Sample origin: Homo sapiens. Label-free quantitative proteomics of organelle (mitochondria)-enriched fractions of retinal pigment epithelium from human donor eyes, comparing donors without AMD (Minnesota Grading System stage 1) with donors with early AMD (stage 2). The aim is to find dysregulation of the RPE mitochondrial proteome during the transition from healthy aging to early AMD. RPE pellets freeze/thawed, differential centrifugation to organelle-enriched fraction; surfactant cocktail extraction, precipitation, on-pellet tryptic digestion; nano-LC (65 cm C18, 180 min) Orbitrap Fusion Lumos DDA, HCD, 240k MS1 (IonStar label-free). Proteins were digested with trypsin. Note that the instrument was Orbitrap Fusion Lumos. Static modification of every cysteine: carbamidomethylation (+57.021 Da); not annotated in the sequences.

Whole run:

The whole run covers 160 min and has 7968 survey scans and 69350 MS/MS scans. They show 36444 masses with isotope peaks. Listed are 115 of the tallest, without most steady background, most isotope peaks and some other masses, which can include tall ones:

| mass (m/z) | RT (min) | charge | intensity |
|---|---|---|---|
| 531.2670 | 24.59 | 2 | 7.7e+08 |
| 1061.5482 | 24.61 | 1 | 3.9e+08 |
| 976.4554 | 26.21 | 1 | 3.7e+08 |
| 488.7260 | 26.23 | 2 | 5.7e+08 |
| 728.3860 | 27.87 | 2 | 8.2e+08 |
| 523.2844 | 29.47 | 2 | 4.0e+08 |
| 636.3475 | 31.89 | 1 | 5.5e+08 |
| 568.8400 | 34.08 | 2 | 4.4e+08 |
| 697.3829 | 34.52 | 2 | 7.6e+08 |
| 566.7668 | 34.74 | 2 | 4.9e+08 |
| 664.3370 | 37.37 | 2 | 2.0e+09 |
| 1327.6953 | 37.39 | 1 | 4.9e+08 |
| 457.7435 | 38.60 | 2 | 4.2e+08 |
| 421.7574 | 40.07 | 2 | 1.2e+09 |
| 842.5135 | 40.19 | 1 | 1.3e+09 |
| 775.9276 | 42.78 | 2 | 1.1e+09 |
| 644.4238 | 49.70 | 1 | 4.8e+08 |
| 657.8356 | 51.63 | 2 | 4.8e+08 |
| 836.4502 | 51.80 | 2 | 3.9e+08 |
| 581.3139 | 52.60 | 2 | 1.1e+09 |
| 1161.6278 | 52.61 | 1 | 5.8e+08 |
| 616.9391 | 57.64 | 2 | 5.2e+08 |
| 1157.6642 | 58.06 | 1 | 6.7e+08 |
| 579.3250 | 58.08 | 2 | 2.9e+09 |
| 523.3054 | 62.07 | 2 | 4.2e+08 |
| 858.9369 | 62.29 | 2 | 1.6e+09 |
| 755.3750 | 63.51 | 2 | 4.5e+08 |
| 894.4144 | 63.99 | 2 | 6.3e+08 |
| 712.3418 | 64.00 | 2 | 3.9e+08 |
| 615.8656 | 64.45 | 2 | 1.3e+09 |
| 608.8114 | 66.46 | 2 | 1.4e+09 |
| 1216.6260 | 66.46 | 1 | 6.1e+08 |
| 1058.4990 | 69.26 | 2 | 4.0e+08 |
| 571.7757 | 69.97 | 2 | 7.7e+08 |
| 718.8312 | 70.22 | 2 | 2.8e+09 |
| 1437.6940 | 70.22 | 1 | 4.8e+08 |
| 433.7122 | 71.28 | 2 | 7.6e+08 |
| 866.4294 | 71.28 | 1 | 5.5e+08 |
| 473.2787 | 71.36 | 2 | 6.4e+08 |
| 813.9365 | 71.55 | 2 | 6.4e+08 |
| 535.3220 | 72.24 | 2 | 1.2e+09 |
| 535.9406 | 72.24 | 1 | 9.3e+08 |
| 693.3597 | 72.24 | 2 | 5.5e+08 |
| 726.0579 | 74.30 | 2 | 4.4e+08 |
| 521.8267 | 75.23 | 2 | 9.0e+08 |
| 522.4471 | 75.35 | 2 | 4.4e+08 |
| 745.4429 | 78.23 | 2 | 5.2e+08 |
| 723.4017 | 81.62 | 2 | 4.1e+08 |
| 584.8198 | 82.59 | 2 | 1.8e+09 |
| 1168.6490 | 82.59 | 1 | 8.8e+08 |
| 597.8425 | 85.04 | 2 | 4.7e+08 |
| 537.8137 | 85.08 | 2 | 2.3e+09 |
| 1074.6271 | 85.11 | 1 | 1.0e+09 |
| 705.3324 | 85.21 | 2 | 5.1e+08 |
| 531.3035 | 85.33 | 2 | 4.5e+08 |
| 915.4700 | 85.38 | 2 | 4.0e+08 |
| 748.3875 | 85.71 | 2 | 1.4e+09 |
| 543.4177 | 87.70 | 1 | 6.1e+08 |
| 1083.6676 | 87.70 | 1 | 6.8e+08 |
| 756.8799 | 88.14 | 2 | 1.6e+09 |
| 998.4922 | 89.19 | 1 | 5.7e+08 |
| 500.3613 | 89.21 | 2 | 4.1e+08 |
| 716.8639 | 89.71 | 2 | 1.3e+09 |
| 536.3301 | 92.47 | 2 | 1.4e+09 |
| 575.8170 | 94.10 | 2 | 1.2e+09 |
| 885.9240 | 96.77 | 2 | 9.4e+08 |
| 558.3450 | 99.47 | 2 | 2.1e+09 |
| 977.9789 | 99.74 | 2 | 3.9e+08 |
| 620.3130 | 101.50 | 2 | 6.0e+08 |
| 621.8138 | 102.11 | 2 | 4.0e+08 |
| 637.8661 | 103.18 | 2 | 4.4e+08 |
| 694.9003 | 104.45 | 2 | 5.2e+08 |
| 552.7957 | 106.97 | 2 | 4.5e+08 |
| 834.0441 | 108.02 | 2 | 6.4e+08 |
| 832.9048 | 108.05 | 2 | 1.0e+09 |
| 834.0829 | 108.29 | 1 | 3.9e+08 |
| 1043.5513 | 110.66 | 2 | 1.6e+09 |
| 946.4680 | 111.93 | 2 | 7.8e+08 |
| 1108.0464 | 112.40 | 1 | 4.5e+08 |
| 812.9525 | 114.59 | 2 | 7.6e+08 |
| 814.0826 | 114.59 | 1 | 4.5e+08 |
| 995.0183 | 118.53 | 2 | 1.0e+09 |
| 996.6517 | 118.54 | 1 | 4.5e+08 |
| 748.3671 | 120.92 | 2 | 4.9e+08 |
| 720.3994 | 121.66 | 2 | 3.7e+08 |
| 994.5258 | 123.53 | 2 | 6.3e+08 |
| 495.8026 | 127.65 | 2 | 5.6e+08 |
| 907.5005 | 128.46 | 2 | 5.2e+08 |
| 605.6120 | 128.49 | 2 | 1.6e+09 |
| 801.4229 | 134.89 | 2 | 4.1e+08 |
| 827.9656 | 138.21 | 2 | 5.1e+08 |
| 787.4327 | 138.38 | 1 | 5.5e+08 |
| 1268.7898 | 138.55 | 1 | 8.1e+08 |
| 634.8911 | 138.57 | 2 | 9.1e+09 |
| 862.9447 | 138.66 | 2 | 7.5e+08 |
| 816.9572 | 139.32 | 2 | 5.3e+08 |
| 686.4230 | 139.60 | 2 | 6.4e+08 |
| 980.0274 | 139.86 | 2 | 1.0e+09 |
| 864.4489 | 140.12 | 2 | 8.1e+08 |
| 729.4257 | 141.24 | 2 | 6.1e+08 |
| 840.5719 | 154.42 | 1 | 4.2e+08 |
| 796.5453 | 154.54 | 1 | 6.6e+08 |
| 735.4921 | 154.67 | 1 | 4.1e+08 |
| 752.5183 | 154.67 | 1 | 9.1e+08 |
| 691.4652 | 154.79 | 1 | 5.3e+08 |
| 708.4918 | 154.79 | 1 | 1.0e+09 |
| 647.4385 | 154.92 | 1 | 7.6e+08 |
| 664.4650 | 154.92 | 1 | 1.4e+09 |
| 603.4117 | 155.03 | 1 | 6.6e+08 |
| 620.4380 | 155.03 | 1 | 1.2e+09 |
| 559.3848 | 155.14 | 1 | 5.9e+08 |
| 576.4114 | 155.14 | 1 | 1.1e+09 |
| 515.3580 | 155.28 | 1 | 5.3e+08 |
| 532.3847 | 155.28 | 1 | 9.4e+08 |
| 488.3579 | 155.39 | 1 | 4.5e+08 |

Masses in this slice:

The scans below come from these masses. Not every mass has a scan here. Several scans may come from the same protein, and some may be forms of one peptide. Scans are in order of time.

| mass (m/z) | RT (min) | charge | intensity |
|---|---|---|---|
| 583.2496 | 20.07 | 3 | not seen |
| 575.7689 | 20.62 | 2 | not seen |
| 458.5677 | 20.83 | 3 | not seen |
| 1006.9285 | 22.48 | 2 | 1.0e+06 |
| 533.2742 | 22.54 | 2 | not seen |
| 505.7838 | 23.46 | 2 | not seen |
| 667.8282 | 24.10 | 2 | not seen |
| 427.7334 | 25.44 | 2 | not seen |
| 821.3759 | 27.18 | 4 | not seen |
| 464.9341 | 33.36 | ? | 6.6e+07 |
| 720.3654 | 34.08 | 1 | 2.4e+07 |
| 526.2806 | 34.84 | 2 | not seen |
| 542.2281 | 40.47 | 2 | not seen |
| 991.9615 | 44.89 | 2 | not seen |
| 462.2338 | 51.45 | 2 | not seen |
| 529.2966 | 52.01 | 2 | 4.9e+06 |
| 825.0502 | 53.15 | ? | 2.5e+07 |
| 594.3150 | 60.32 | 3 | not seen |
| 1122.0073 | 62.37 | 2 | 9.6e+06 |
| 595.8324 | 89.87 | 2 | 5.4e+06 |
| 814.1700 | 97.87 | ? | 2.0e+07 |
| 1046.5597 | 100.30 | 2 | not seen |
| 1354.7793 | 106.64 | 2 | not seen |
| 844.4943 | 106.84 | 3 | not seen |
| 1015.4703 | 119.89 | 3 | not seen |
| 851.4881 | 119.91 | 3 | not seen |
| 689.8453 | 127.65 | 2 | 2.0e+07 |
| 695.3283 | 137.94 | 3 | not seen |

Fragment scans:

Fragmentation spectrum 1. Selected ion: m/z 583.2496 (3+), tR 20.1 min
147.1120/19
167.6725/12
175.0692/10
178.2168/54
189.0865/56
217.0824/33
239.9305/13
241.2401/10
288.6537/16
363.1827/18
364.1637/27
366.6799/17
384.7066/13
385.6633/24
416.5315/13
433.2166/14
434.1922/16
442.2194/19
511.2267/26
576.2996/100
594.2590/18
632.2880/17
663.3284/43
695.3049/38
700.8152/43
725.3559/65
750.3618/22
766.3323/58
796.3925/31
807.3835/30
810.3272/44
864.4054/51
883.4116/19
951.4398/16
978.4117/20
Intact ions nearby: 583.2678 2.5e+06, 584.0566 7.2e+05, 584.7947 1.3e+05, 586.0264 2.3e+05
Labelled peaks:
- y1 +K, 147.11
- y3 +GC, 364.16
- y5 +TE, 594.26
- y6 +T, 695.30
- y7 +D, 810.33
- y9 +PA, 978.41
- y11^2+ +RE, 632.29
- y12^2+ +H, 700.82
- y13^2+ +M, 766.33
- y13^3+, 511.23
- b2 +SE, 217.08
- b6^2+, 385.66
- b7^2+ +P, 434.19
- a2, 189.09
Putative peptide: SEMHREPADTTEGCK (0.99)

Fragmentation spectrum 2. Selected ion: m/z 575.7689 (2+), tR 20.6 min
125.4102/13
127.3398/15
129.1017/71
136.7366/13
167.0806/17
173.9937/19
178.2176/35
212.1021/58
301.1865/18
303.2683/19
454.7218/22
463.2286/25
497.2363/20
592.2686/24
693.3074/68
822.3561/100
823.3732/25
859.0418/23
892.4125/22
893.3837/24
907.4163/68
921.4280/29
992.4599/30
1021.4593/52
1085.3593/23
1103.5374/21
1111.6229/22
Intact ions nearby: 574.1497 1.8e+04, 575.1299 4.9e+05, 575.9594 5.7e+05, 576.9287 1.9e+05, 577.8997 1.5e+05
Labelled peaks:
- y5, 463.23
- y6 +E, 592.27
- y7 +T, 693.31
- y8 +E, 822.36
- y9 +V, 921.43
- y10 +A, 992.46
- b3-H2O, 212.10
Putative peptide: GTAVETEGSGSR (0.99)

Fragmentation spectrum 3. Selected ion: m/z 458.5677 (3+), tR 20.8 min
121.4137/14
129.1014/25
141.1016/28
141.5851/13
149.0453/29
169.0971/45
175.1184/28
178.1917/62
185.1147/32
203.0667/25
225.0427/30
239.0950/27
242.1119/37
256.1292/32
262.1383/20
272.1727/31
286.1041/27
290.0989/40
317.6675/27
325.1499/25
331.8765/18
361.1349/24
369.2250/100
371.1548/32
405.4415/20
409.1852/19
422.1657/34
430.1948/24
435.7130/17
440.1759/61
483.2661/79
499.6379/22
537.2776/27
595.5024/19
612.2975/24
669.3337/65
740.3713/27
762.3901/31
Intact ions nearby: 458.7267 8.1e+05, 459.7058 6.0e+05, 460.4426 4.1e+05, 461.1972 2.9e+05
Labelled peaks:
- y1 +R, 175.12
- y2 +P, 272.17
- y3 +P, 369.23
- y3^2+, 185.11
- y4 +N, 483.27
- y6 +GE, 669.33
- y7 +A, 740.37
- b5, 537.28
- b6^2+ +P, 317.67
- b8 +AG, 762.39
- int(HAEA), 409.19
Putative peptide: KHAEAPAGENPPR (0.99)

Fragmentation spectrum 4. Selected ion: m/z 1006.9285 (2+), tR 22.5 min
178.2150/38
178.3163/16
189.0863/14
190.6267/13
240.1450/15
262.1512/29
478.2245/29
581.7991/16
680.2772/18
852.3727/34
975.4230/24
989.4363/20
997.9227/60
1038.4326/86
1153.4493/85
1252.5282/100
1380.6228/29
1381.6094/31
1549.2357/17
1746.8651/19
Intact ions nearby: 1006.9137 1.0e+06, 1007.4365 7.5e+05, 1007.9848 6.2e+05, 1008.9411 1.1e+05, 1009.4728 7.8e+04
Labelled peaks:
- y2 +SR, 262.15
- y4 +SE, 478.22
- y6 +SD, 680.28
- y8 +TA, 852.37
- y10 +GE, 1038.43
- y11 +D, 1153.45
- y12 +V, 1252.53
- y13 +K, 1380.62
- b9, 975.42
- a2, 189.09
- parent-H2O^2+, 997.92
Putative peptide: ESESEAKVDGETASDSESR (0.90)

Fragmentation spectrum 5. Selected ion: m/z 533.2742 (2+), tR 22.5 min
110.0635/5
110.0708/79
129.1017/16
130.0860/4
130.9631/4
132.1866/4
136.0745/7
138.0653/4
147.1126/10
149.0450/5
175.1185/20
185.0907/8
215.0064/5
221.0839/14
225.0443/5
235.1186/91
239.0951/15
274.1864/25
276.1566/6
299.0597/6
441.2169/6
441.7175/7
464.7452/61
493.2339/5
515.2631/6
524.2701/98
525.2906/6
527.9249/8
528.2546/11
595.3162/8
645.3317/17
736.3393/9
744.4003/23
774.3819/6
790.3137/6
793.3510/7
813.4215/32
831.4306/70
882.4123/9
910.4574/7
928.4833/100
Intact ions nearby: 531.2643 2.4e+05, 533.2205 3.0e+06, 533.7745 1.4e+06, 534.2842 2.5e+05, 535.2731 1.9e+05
Labelled peaks:
- y1 +R, 175.12
- y2 +V, 274.19
- y5 +NQE, 645.33
- y6 +V, 744.40
- y7 +S, 831.43
- y8 +P, 928.48
- y8^2+, 464.75
- b2 +HP, 235.12
- y7-H2O, 813.42
- parent-H2O^2+, 524.27
- int(PS), 185.09
- immonium H, 110.07
Putative peptide: HPSVNQEVR (0.99)

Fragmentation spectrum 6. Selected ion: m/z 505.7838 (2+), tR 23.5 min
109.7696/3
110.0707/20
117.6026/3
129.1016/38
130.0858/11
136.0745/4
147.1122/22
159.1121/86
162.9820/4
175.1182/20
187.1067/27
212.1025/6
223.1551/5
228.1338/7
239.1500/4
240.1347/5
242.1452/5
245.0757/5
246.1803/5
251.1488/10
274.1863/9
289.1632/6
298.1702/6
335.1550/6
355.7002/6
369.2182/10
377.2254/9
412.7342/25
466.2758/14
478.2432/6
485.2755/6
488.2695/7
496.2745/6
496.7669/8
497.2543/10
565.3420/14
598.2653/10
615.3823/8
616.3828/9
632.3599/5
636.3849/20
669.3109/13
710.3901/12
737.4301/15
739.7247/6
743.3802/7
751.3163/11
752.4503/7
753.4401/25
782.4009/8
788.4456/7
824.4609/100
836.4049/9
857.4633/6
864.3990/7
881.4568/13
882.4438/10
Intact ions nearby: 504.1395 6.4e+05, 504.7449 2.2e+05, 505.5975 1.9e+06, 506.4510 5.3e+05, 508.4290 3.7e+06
Labelled peaks:
- y1 +R, 175.12
- y3 +YK, 466.28
- y4 +V, 565.34
- y5 +A, 636.38
- y6 +T, 737.43
- y6^2+, 369.22
- y7 +S, 824.46
- y7^2+, 412.73
- b2 +SV, 187.11
- a2, 159.11
- immonium Y, 136.07
Putative peptide: SVSTAVYKR (0.99)

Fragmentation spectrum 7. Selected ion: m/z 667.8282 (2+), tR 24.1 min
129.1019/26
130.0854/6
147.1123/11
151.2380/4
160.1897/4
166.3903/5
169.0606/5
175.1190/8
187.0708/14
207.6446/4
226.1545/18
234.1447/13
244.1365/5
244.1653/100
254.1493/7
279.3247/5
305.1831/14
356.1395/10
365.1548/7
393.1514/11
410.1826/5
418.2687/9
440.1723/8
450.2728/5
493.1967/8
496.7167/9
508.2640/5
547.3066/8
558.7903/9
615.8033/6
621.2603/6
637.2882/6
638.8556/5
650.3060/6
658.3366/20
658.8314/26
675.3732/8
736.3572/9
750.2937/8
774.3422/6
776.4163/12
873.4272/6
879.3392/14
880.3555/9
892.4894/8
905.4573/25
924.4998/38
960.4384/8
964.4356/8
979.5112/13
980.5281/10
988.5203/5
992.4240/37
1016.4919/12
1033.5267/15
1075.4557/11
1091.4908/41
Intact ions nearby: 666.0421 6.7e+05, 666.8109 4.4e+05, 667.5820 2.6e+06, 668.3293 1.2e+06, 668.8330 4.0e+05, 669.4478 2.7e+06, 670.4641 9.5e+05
Labelled peaks:
- y1 +K, 147.11
- y2 +P, 244.17
- y8, 979.51
- y9^2+ +H, 558.79
- b3 +MSH, 356.14
- b4 +H, 493.20
- b5 +Q, 621.26
- b6 +E, 750.29
- b7 +E, 879.34
- b7^2+, 440.17
- b8 +L, 992.42
- b8^2+, 496.72
- b9 +V, 1091.49
- y1-H2O, 129.10
- y1-NH3, 130.09
- y2-H2O, 226.15
- parent-H2O^2+, 658.83
Putative peptide: MSHHQEELVPK (0.99)

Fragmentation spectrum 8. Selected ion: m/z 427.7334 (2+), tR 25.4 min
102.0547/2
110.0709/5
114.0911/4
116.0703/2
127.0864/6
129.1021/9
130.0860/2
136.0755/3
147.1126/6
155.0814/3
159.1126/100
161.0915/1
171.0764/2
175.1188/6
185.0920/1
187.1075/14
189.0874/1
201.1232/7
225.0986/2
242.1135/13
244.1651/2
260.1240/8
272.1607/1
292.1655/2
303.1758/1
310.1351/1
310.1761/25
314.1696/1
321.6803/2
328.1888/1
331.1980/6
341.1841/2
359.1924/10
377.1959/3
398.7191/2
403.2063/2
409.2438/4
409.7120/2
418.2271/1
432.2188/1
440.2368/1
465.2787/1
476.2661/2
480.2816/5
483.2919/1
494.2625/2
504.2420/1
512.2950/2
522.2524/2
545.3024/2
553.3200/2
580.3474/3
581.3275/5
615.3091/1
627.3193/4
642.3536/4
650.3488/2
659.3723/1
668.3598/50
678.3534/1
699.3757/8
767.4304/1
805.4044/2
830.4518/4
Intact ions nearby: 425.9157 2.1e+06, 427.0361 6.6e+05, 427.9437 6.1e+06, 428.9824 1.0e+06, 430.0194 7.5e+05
Compared with scan 6, the neutral mass is about 156.10 Da lighter. The peaks in common include that scan's b2. Moved by the same mass: that scan's y3 to 310.18 (y2 here), y4 to 409.24 (y3 here), y5 to 480.28 (y4 here), y6 to 581.33 (y5 here), y7 to 668.36 (y6 here).
Labelled peaks:
- y1 +K, 147.11
- y2 +Y, 310.18
- y3 +V, 409.24
- y4 +A, 480.28
- y5 +T, 581.33
- y6 +S, 668.36
- y7 +V, 767.43
- b2 +SV, 187.11
- y1-H2O, 129.10
- y1-NH3, 130.09
- y2-H2O, 292.17
- y6-H2O, 650.35
- a2, 159.11
- int(ST-CO), 161.09
- int(ST-H2O), 171.08
- int(ST), 189.09
- int(STA-H2O), 242.11
- int(STA), 260.12
- int(TAV), 272.16
- int(VSTA), 359.19
- immonium Y, 136.08
Putative peptide: SVSTAVYK (0.99)

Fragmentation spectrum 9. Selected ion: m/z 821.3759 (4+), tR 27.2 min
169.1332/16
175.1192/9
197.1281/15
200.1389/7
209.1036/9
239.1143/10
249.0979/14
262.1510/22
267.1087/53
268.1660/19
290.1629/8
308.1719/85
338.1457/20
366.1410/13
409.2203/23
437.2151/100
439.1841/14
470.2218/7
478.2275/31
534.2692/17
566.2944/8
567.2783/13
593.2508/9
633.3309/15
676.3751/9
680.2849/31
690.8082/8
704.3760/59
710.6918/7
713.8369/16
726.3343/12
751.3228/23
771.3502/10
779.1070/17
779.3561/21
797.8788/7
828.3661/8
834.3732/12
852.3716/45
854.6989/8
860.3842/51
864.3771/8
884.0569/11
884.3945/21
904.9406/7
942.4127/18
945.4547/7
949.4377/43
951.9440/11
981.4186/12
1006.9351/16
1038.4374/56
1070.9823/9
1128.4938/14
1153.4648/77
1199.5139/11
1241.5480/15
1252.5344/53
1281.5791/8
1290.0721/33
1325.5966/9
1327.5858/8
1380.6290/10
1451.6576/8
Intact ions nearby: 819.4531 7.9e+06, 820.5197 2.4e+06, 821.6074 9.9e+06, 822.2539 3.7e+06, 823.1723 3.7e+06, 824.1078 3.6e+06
Compared with scan 4, the neutral mass is about 1269.63 Da heavier. The peaks in common include scan 4's y2, y4, y6, y8, y10, y11, y12 and y13.
Labelled peaks:
- y1 +R, 175.12
- y2 +S, 262.15
- y4 +SE, 478.23
- y5 +D, 593.25
- y6 +S, 680.28
- y7 +A, 751.32
- y8 +T, 852.37
- y9 +E, 981.42
- y10 +G, 1038.44
- y11 +D, 1153.46
- y12 +V, 1252.53
- y13 +K, 1380.63
- y13^2+, 690.81
- y14 +A, 1451.66
- y14^2+, 726.33
- y16^2+ +SE, 834.37
- y18^2+ +SE, 942.41
- y19^2+ +E, 1006.94
- y20^2+ +K, 1070.98
- y21^2+ +D, 1128.49
- y23^2+ +PE, 1241.55
- y24^2+ +P, 1290.07
- y24^3+, 860.38
- y25^2+ +A, 1325.60
- y25^3+, 884.06
- y27^3+ +PV, 949.44
- b3 +VAH, 308.17
- b4 +E, 437.22
- b5 +P, 534.27
- b6 +V, 633.33
- b7 +A, 704.38
- b18^2+, 951.94
- b20^3+ +KV, 710.69
- b3-H2O, 290.16
- a4, 409.22
- int(PV-CO), 169.13
- int(PV), 197.13
- int(AK), 200.14
- int(AH), 209.10
- int(HE-CO), 239.11
- int(HE-H2O), 249.10
- int(HE), 267.11
- int(PVA), 268.17
- int(AHE), 338.15
- int(PPED), 439.18
- int(PPEDK), 567.28
- y25^3+ isotope, 884.39
Putative peptide: VAHEPVAPPEDKESESEAKVDGETASDSESR (0.99)

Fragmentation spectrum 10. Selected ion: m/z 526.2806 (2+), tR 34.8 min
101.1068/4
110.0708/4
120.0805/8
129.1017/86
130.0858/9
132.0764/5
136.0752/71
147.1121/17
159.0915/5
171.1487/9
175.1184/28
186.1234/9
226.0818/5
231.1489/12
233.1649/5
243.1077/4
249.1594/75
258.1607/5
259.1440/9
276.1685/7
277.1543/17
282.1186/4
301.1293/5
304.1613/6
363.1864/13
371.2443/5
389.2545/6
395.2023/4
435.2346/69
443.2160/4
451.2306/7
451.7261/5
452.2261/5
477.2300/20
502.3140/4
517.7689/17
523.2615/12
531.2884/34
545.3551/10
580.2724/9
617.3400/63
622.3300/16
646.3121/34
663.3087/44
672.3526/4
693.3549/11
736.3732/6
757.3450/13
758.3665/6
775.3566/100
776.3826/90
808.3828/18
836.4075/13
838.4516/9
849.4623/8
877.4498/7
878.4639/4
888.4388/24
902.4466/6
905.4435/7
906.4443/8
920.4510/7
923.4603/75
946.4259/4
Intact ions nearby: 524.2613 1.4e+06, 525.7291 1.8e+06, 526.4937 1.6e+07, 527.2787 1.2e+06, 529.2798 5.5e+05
Labelled peaks:
- y1 +K, 147.11
- y3 +SE, 363.19
- y4 +N, 477.23
- y5 +W, 663.31
- y6 +I, 776.38
- y7 +F, 923.46
- b2 +KF, 276.17
- b3 +I, 389.25
- b7, 905.44
- y1-H2O, 129.10
- y1-NH3, 130.09
- y7-NH3, 906.44
- b2-H2O, 258.16
- b2-NH3, 259.14
- b3-H2O, 371.24
- b5-NH3, 672.35
- a1, 101.11
- a7, 877.45
- parent-NH3^2+, 517.77
- immonium F, 120.08
- immonium W, 159.09
Putative peptide: KFIWNSEK (0.99)

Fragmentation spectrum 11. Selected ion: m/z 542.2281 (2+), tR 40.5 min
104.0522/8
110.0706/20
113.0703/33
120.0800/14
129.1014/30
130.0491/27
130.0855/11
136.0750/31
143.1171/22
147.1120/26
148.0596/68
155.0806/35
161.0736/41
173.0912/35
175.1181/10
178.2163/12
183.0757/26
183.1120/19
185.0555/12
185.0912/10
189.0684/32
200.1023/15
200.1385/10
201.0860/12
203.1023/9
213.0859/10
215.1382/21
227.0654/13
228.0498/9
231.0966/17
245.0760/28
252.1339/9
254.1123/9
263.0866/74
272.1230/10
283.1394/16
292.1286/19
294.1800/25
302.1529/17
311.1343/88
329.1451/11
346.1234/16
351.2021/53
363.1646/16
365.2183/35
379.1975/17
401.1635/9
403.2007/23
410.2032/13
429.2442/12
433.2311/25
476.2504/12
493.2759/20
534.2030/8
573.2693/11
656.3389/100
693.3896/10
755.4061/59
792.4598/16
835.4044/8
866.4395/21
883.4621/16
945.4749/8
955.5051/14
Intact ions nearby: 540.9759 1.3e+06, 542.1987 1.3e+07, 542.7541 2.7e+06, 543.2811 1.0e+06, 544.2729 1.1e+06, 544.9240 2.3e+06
Labelled peaks:
- y1 +E, 148.06
- y2 +D, 263.09
- b2 +GM, 189.07
- b3 +L, 302.15
- b4 +T, 403.20
- y1-H2O, 130.05
- y2-H2O, 245.08
- b6-H2O, 573.27
- a2, 161.07
- int(TED), 346.12
- immonium M, 104.05
Putative peptide: GMLTSTTEDE (0.99)
Probably mixed in: EAQVYQAFK, 2+, precursor 542.28. Ions: y1 147.11, b2 201.09, y2 294.18, b3 329.15, y3 365.22, y4 493.28, y5 656.34, y6 755.41, y7 883.46

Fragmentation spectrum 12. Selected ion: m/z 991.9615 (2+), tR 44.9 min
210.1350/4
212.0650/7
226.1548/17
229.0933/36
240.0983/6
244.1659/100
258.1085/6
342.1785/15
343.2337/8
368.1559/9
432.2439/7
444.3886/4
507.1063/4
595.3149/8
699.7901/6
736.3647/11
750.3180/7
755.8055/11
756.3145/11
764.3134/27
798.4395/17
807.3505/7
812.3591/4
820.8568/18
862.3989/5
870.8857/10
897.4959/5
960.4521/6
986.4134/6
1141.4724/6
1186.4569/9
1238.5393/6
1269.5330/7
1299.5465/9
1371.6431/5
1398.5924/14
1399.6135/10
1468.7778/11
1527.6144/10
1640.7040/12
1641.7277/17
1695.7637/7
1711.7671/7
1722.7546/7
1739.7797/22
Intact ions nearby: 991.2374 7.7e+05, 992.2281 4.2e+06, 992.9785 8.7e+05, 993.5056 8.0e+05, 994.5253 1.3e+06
Compared with scan 7, the neutral mass is about 648.27 Da heavier. The peaks in common include scan 7's y2. Shifted by that mass, divided by the ion's charge: that scan's b4 to 1141.47 (b9 here), b5 to 1269.53 (b10 here), b7 to 1527.61 (b12 here), b7^2+ to 764.31 (b12^2+ here), b8 to 1640.70 (b13 here).
Labelled peaks:
- y2 +PK, 244.17
- y3 +V, 343.23
- b2 +NN, 229.09
- b3 +I, 342.18
- b9, 1141.47
- b10 +Q, 1269.53
- b11 +E, 1398.59
- b11^2+, 699.79
- b12 +E, 1527.61
- b12^2+, 764.31
- b13 +L, 1640.70
- b13^2+, 820.86
- b14 +V, 1739.78
- y2-H2O, 226.15
- b2-NH3, 212.07
- b8-H2O, 986.41
- b12-NH3^2+, 755.81
- b14-NH3, 1722.75
- a14, 1711.77
- int(QE-H2O), 240.10
- int(QE), 258.11
Putative peptide: NNICFMSHHQEELVPK (0.99)

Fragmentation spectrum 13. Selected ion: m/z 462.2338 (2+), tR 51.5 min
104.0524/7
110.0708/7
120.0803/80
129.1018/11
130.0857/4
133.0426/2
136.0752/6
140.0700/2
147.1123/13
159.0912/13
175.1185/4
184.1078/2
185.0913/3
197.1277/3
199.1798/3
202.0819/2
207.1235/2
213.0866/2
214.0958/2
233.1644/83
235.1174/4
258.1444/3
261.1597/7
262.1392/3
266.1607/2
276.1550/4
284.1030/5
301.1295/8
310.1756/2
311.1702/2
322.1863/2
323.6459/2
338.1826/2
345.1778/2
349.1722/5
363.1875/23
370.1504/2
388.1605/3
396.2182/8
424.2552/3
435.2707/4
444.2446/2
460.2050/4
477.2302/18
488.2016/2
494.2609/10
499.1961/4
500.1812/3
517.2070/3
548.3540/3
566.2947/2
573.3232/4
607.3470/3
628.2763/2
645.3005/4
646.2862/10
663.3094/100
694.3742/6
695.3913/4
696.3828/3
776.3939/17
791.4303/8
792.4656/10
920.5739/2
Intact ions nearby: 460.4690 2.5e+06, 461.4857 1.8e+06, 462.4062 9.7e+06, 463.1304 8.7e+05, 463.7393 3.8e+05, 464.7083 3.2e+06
Against scan 10, this peptide measures about 128.09 Da lighter. Shared peaks include that scan's y1, y3, y4, y5 and y6. Shifted by that mass: that scan's b3 to 261.16 (b2 here).
Labelled peaks:
- y1 +K, 147.11
- y2 +E, 276.16
- y3 +S, 363.19
- y4 +N, 477.23
- y5 +W, 663.31
- y6 +I, 776.39
- b2 +FI, 261.16
- y1-H2O, 129.10
- y1-NH3, 130.09
- y2-H2O, 258.14
- y3-H2O, 345.18
- y4-NH3, 460.21
- y5-H2O, 645.30
- y5-NH3, 646.29
- y5-NH3^2+, 323.65
- a2, 233.16
- int(NS), 202.08
- int(WN), 301.13
- int(WNS-H2O), 370.15
- int(WNS), 388.16
- int(WNSE), 517.21
- immonium F, 120.08
- immonium W, 159.09
Putative peptide: FIWNSEK (0.99)

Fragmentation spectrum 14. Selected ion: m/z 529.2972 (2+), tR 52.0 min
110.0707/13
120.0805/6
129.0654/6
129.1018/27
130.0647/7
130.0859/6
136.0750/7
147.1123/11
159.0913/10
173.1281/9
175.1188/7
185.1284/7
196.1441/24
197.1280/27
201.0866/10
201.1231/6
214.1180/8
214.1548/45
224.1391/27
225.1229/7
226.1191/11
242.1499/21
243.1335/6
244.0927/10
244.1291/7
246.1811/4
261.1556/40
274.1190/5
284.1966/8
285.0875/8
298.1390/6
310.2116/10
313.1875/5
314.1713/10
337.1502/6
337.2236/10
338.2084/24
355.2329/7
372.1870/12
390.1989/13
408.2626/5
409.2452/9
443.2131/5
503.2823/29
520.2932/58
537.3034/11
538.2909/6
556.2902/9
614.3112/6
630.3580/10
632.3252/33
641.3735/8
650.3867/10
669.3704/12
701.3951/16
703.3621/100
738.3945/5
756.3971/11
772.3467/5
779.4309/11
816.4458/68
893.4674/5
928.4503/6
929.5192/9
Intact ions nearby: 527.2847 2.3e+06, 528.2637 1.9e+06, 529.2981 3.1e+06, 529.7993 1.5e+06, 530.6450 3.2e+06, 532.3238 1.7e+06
Labelled peaks:
- y1 +K, 147.11
- y2 +N, 261.16
- y3 +E, 390.20
- y4 +L, 503.28
- y5 +E, 632.33
- y6 +A, 703.36
- y7 +I, 816.45
- b2 +QL, 242.15
- b3 +I, 355.23
- y1-H2O, 129.10
- y1-NH3, 130.09
- y2-NH3, 244.13
- y3-H2O, 372.19
- y5-H2O, 614.31
- b2-H2O, 224.14
- b2-NH3, 225.12
- b3-H2O, 337.22
- b3-NH3, 338.21
- b4-H2O, 408.26
- b4-NH3, 409.25
- b5-H2O, 537.30
- b5-NH3, 538.29
- b6-H2O, 650.39
- b7-H2O, 779.43
- b8-H2O, 893.47
- a2, 214.15
- parent-H2O^2+, 520.29
- int(IA), 185.13
- int(AE), 201.09
- int(EL), 243.13
- int(EN), 244.09
- int(IAE), 314.17
- int(AELE), 443.21
Putative peptide: QLIAELENK (0.99)

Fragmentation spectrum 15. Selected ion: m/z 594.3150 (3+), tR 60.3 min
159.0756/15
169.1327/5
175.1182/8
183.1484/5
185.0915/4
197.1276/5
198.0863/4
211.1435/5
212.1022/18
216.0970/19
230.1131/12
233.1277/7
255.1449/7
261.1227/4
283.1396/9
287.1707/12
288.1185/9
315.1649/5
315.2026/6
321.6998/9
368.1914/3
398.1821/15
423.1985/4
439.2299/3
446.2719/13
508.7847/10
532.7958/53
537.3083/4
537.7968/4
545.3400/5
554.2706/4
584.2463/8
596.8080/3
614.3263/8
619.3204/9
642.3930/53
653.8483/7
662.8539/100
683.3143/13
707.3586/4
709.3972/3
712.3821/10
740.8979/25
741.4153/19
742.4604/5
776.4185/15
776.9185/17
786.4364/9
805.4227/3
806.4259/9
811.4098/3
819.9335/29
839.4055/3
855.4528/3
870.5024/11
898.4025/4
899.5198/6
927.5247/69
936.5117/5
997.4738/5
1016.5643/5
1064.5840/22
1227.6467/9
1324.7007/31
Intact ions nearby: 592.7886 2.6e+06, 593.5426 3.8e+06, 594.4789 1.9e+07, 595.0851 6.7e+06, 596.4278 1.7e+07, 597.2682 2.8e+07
Labelled peaks:
- y1 +R, 175.12
- y4 +SLA, 446.27
- y5 +V, 545.34
- y6 +P, 642.39
- y6^2+, 321.70
- y8 +EV, 870.50
- y9 +G, 927.52
- y10 +H, 1064.58
- y10^2+, 532.80
- y11 +Y, 1227.65
- y11^2+, 614.33
- y12 +P, 1324.70
- y12^2+, 662.85
- y13^2+ +V, 712.38
- y14^2+ +G, 740.90
- y15^2+ +A, 776.42
- y16^2+ +S, 819.93
- y17^2+ +A, 855.45
- b3 +AAS, 230.11
- y12-H2O^2+, 653.85
- b3-H2O, 212.10
- b4-H2O, 283.14
- b6-H2O, 439.23
- int(AS), 159.08
- int(VP-CO), 169.13
- int(VP), 197.13
- int(SAG-H2O), 198.09
- int(SAG), 216.10
- int(PY-CO), 233.13
- int(PY), 261.12
- int(SAGV), 315.16
- int(PYH), 398.18
- int(HGEV), 423.20
- int(PYHGE), 584.25
- int(PYHGEV), 683.31
- y15^2+ isotope, 776.92
Putative peptide: AASAGVPYHGEVPVSLAR (0.99)

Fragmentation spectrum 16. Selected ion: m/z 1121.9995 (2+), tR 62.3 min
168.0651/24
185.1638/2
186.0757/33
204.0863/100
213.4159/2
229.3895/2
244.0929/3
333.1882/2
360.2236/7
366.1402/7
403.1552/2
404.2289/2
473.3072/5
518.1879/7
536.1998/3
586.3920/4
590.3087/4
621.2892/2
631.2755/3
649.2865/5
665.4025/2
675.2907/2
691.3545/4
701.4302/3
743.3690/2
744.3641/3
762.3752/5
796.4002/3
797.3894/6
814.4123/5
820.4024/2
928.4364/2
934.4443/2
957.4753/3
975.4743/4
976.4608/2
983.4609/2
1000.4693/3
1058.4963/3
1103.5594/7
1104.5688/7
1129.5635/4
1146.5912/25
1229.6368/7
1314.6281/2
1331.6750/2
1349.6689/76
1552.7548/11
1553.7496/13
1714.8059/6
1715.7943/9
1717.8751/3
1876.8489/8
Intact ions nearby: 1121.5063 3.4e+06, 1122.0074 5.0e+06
Labelled peaks:
- y2 +WK, 333.19
- y3 +A, 404.23
- y4 +W, 590.31
- y5 +T, 691.35
- y6 +E, 820.40
- y7 +N, 934.44
- b6, 743.37
- b7 +A, 814.41
- b8 +W, 1000.47
- b7-H2O, 796.40
- b7-NH3, 797.39
- b8-NH3, 983.46
- a2, 185.16
- oxonium HexNAc-2H2O, 168.07
- oxonium HexNAc-H2O, 186.08
- oxonium HexNAc, 204.09
- oxonium HexHexNAc, 366.14
- Y0, 1146.59
- Y1, 1349.67
- Y2, 1552.75
- Y3, 1714.81
- Y4, 1876.85
- int(NE), 244.09
- Y2 isotope, 1553.75
Putative peptide: VIN(HexNAc3Hex3)ETWAWK at M+1 (0.90)

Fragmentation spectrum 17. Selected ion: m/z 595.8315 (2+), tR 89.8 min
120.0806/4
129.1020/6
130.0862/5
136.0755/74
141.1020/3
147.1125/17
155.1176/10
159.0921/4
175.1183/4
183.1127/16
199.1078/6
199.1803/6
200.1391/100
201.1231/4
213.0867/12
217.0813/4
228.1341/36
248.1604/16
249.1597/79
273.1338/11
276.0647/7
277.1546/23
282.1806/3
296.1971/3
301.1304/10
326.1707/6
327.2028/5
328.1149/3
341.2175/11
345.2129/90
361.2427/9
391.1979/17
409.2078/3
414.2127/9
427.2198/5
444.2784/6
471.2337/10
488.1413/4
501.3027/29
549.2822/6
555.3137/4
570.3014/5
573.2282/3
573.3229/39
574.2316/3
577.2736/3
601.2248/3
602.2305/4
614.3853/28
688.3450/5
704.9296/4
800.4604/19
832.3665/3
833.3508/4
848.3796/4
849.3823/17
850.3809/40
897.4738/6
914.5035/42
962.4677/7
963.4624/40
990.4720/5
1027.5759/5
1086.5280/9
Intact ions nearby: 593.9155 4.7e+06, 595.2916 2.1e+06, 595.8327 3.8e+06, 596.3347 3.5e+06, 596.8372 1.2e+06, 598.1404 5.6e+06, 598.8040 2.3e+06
Labelled peaks:
- y1 +K, 147.11
- y2 +T, 248.16
- y3 +P, 345.21
- y4 +V, 444.28
- y5 +G, 501.30
- y6 +I, 614.39
- y7 +W, 800.46
- y8 +N, 914.50
- y9 +L, 1027.58
- b2 +YL, 277.15
- b3 +N, 391.20
- b4 +W, 577.27
- y1-H2O, 129.10
- y1-NH3, 130.09
- y3-H2O, 327.20
- y8-NH3, 897.47
- a2, 249.16
- a4, 549.28
- int(PT), 199.11
- int(LN-CO), 200.14
- int(LN), 228.13
- int(NW-CO), 273.13
- int(NW), 301.13
- int(LNW), 414.21
- int(NWIG), 471.23
- immonium Y, 136.08
- immonium W, 159.09
Putative peptide: YLNWIGVPTK (0.99)

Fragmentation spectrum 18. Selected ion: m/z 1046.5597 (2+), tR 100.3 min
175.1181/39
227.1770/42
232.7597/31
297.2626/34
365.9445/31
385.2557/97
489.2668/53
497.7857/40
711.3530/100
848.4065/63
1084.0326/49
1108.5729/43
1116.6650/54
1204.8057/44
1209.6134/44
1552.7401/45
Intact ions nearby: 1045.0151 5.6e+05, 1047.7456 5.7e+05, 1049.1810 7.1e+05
Labelled peaks:
- y1 +R, 175.12
- y7, 711.35
- y8 +H, 848.41
- y10 +FL, 1108.57
- y11 +T, 1209.61
- y14 +DDI, 1552.74
- b2 +II, 227.18
Putative peptide: IILTVDDITFLHPHGGTSR (0.90)

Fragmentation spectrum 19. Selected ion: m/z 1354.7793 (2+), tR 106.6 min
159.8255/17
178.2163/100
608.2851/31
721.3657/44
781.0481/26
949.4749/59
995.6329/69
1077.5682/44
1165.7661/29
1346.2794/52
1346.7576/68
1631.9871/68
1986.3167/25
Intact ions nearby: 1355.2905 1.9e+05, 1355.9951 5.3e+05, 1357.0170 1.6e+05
Labelled peaks:
- y9, 995.63
- y15, 1631.99
- b5, 608.29
- b6 +L, 721.37
- b8 +LD, 949.47
- b9 +K, 1077.57
- parent-NH3^2+, 1346.28
Putative peptide: NELHNLLDKPQLQGIPVLVLGNKR (0.60)

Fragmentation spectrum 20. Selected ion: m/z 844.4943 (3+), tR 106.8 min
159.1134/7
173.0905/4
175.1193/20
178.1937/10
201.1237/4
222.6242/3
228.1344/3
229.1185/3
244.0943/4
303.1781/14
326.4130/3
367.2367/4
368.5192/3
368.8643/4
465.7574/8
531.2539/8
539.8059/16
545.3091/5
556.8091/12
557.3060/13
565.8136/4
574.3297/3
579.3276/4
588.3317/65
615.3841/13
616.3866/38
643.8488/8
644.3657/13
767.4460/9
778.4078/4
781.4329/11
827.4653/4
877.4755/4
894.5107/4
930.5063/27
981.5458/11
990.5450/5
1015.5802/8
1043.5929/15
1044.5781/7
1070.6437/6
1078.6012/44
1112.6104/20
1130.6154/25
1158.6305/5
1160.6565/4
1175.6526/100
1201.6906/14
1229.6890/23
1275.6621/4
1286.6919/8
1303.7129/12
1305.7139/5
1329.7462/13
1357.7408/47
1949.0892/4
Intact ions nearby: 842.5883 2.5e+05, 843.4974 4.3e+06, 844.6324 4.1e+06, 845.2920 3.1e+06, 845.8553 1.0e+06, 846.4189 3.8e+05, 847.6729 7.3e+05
Labelled peaks: nothing assigned
Putative peptide: not identified

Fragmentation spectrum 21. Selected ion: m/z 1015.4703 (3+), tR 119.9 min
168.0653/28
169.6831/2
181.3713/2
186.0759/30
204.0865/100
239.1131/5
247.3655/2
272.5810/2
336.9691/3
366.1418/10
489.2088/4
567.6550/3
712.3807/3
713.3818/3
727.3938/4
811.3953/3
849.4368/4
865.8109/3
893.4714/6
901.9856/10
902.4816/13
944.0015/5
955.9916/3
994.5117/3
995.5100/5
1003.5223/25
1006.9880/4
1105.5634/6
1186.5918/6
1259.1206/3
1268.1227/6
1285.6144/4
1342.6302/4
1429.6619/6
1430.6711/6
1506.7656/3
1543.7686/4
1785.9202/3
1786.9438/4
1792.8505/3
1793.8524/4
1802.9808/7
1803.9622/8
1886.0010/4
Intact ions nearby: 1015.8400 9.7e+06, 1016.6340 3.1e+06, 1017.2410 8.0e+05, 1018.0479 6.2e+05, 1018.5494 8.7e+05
Labelled peaks:
- y6, 712.38
- y7 +H, 849.44
- b7, 727.39
- b14, 1543.77
- oxonium HexNAc-2H2O, 168.07
- oxonium HexNAc-H2O, 186.08
- oxonium HexNAc, 204.09
- oxonium HexHexNAc, 366.14
- Y0^2+, 901.99
- Y1^2+, 1003.52
- Y0, 1802.98
- Y0^2+ isotope, 902.48
Putative peptide: LSALDNLLNHSSMFLK, glycosylated (about 1241 Da of glycan, composition uncertain) (0.90)

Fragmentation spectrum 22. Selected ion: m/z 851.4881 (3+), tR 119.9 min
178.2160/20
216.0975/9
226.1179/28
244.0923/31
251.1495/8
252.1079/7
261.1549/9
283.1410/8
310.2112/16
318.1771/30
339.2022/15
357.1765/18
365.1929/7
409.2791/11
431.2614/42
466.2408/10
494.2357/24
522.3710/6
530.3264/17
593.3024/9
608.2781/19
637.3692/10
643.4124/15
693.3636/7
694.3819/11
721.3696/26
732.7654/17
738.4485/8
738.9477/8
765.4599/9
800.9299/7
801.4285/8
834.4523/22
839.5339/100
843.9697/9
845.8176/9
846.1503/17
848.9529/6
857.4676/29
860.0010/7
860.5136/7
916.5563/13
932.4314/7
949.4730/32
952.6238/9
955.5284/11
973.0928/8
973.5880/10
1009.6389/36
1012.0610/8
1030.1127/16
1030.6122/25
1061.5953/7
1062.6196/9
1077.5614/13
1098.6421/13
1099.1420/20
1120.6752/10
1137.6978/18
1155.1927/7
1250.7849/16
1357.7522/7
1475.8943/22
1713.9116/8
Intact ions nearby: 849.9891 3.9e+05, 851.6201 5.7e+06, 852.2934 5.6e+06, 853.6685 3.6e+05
Labelled peaks:
- y2 +NK, 261.15
- y3 +G, 318.18
- y4 +L, 431.26
- y5 +V, 530.33
- y6 +L, 643.41
- y8 +PV, 839.53
- y9 +I, 952.62
- y10 +G, 1009.64
- y11 +Q, 1137.70
- y12 +L, 1250.78
- y14 +PQ, 1475.89
- y14^2+, 738.45
- y16^2+ +DK, 860.00
- y17^2+ +L, 916.56
- y18^2+ +L, 973.09
- y19^2+ +N, 1030.11
- y20^2+ +H, 1098.64
- y20^3+, 732.77
- y21^2+ +L, 1155.19
- b2 +NE, 244.09
- b3 +L, 357.18
- b4 +H, 494.24
- b5 +N, 608.28
- b6 +L, 721.37
- b7 +L, 834.45
- b8 +D, 949.47
- b9 +K, 1077.56
- b14^2+, 800.93
- b15 +I, 1713.91
- b15^2+, 857.47
- b17^2+ +PV, 955.53
- b18^2+ +L, 1012.06
- b19^2+ +V, 1061.60
- y11-NH3, 1120.68
- b8-H2O^2+, 466.24
- b15-NH3^2+, 848.95
- a2, 216.10
- a6, 693.36
- parent-NH3^3+, 845.82
- int(PQ), 226.12
- int(LH), 251.15
- int(HN), 252.11
- int(IPV), 310.21
- int(PQL), 339.20
- int(LHN), 365.19
- int(PVLV), 409.28
- int(PQLQGI), 637.37
- y14^2+ isotope, 738.95
- b14^2+ isotope, 801.43
- parent-NH3^3+ isotope, 846.15
- y18^2+ isotope, 973.59
- y19^2+ isotope, 1030.61
- y20^2+ isotope, 1099.14
Putative peptide: NELHNLLDKPQLQGIPVLVLGNK (0.99)

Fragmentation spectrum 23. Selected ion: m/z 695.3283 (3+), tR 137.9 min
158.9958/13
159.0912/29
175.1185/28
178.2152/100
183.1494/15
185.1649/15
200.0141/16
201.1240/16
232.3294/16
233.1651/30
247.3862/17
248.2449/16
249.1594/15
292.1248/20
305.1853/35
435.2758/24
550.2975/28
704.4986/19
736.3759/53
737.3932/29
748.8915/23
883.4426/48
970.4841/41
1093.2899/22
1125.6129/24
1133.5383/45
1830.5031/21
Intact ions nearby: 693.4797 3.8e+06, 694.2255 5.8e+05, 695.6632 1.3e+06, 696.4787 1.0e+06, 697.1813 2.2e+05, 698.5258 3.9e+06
Labelled peaks:
- y1 +R, 175.12
- y4 +DLF, 550.30
- y5 +W, 736.38
- y6 +F, 883.44
- y7 +S, 970.48
- y8 +Y, 1133.54
- immonium W, 159.09
Putative peptide: SSLKDEYQYSFWDLFR (0.90)

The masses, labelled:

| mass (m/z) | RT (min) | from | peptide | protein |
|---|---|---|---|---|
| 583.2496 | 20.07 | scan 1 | SEMHREPADTTEGCK | CRACD |
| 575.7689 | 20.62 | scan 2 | GTAVETEGSGSR | SLC2A12 |
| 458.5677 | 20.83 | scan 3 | KHAEAPAGENPPR | CRACD |
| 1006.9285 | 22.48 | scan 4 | ESESEAKVDGETASDSESR | CDS2 |
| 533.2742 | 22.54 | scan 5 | HPSVNQEVR | CNNM3 |
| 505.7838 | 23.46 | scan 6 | SVSTAVYKR | BEST1 (or a close relative) |
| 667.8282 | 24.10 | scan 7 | MSHHQEELVPK | SLC2A12 |
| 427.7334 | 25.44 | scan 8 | SVSTAVYK | BEST1 (or a close relative) |
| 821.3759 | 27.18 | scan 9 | VAHEPVAPPEDKESESEAKVDGETASDSESR | CDS2 |
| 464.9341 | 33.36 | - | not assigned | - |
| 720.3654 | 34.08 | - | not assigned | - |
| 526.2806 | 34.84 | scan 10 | KFIWNSEK | ATP1B1 |
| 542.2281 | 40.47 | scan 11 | GMLTSTTEDE | CDS2 |
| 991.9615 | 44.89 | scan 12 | NNICFMSHHQEELVPK | SLC2A12 |
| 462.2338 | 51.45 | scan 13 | FIWNSEK | ATP1B1 |
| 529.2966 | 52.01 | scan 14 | QLIAELENK | DTNA (or a close relative) |
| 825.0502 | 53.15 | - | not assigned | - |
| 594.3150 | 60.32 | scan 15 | AASAGVPYHGEVPVSLAR | SPTBN2 |
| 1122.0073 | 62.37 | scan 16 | VIN(HexNAc3Hex3)ETWAWK at M+1 | HYOU1 |
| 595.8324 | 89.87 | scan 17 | YLNWIGVPTK | PFKFB2 (or a close relative) |
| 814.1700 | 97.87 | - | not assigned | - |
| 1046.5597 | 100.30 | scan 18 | IILTVDDITFLHPHGGTSR | GUCY2D |
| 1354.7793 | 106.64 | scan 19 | NELHNLLDKPQLQGIPVLVLGNKR (uncertain) | ARL8A (or a close relative), if the peptide is right |
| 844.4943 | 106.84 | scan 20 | not assigned | - |
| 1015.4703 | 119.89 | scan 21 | LSALDNLLNHSSMFLK, glycosylated (about 1241 Da of glycan, composition uncertain) | HYOU1 |
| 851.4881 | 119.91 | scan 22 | NELHNLLDKPQLQGIPVLVLGNK | ARL8A (or a close relative) |
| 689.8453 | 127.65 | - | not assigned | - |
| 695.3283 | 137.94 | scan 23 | SSLKDEYQYSFWDLFR | SLC2A12 |

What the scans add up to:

- Scans 1 and 3: 2 peptides of Capping protein-inhibiting regulator of actin dynamics (CRACD, Q6ZU35). These scans cover residues 628-640 and 776-790 of its 1233 residues.
- Scans 2, 7, 12 and 23: 4 peptides of Solute carrier family 2, facilitated glucose transporter member 12 (SLC2A12, Q8TD20). These scans cover residues 17-28, 255-270 and 572-587 of its 617 residues.
- Scans 4, 9 and 11: 3 peptides of Phosphatidate cytidylyltransferase 2 (CDS2, O95674). These scans cover residues 8-38 and 436-445 of its 445 residues.
- Scans 6 and 8: 2 peptides of Bestrophin-1 (BEST1, O76090). These scans cover residues 142-150 of its 585 residues. Each could also come from a close relative.
- Scans 10 and 13: 2 peptides of Sodium/potassium-transporting ATPase subunit beta-1 (ATP1B1, P05026). These scans cover residues 14-21 of its 303 residues.
- Scans 16 and 21: 2 peptides of Hypoxia up-regulated protein 1 (HYOU1, Q9Y4L1). These scans cover residues 822-837 and 860-868 of its 999 residues.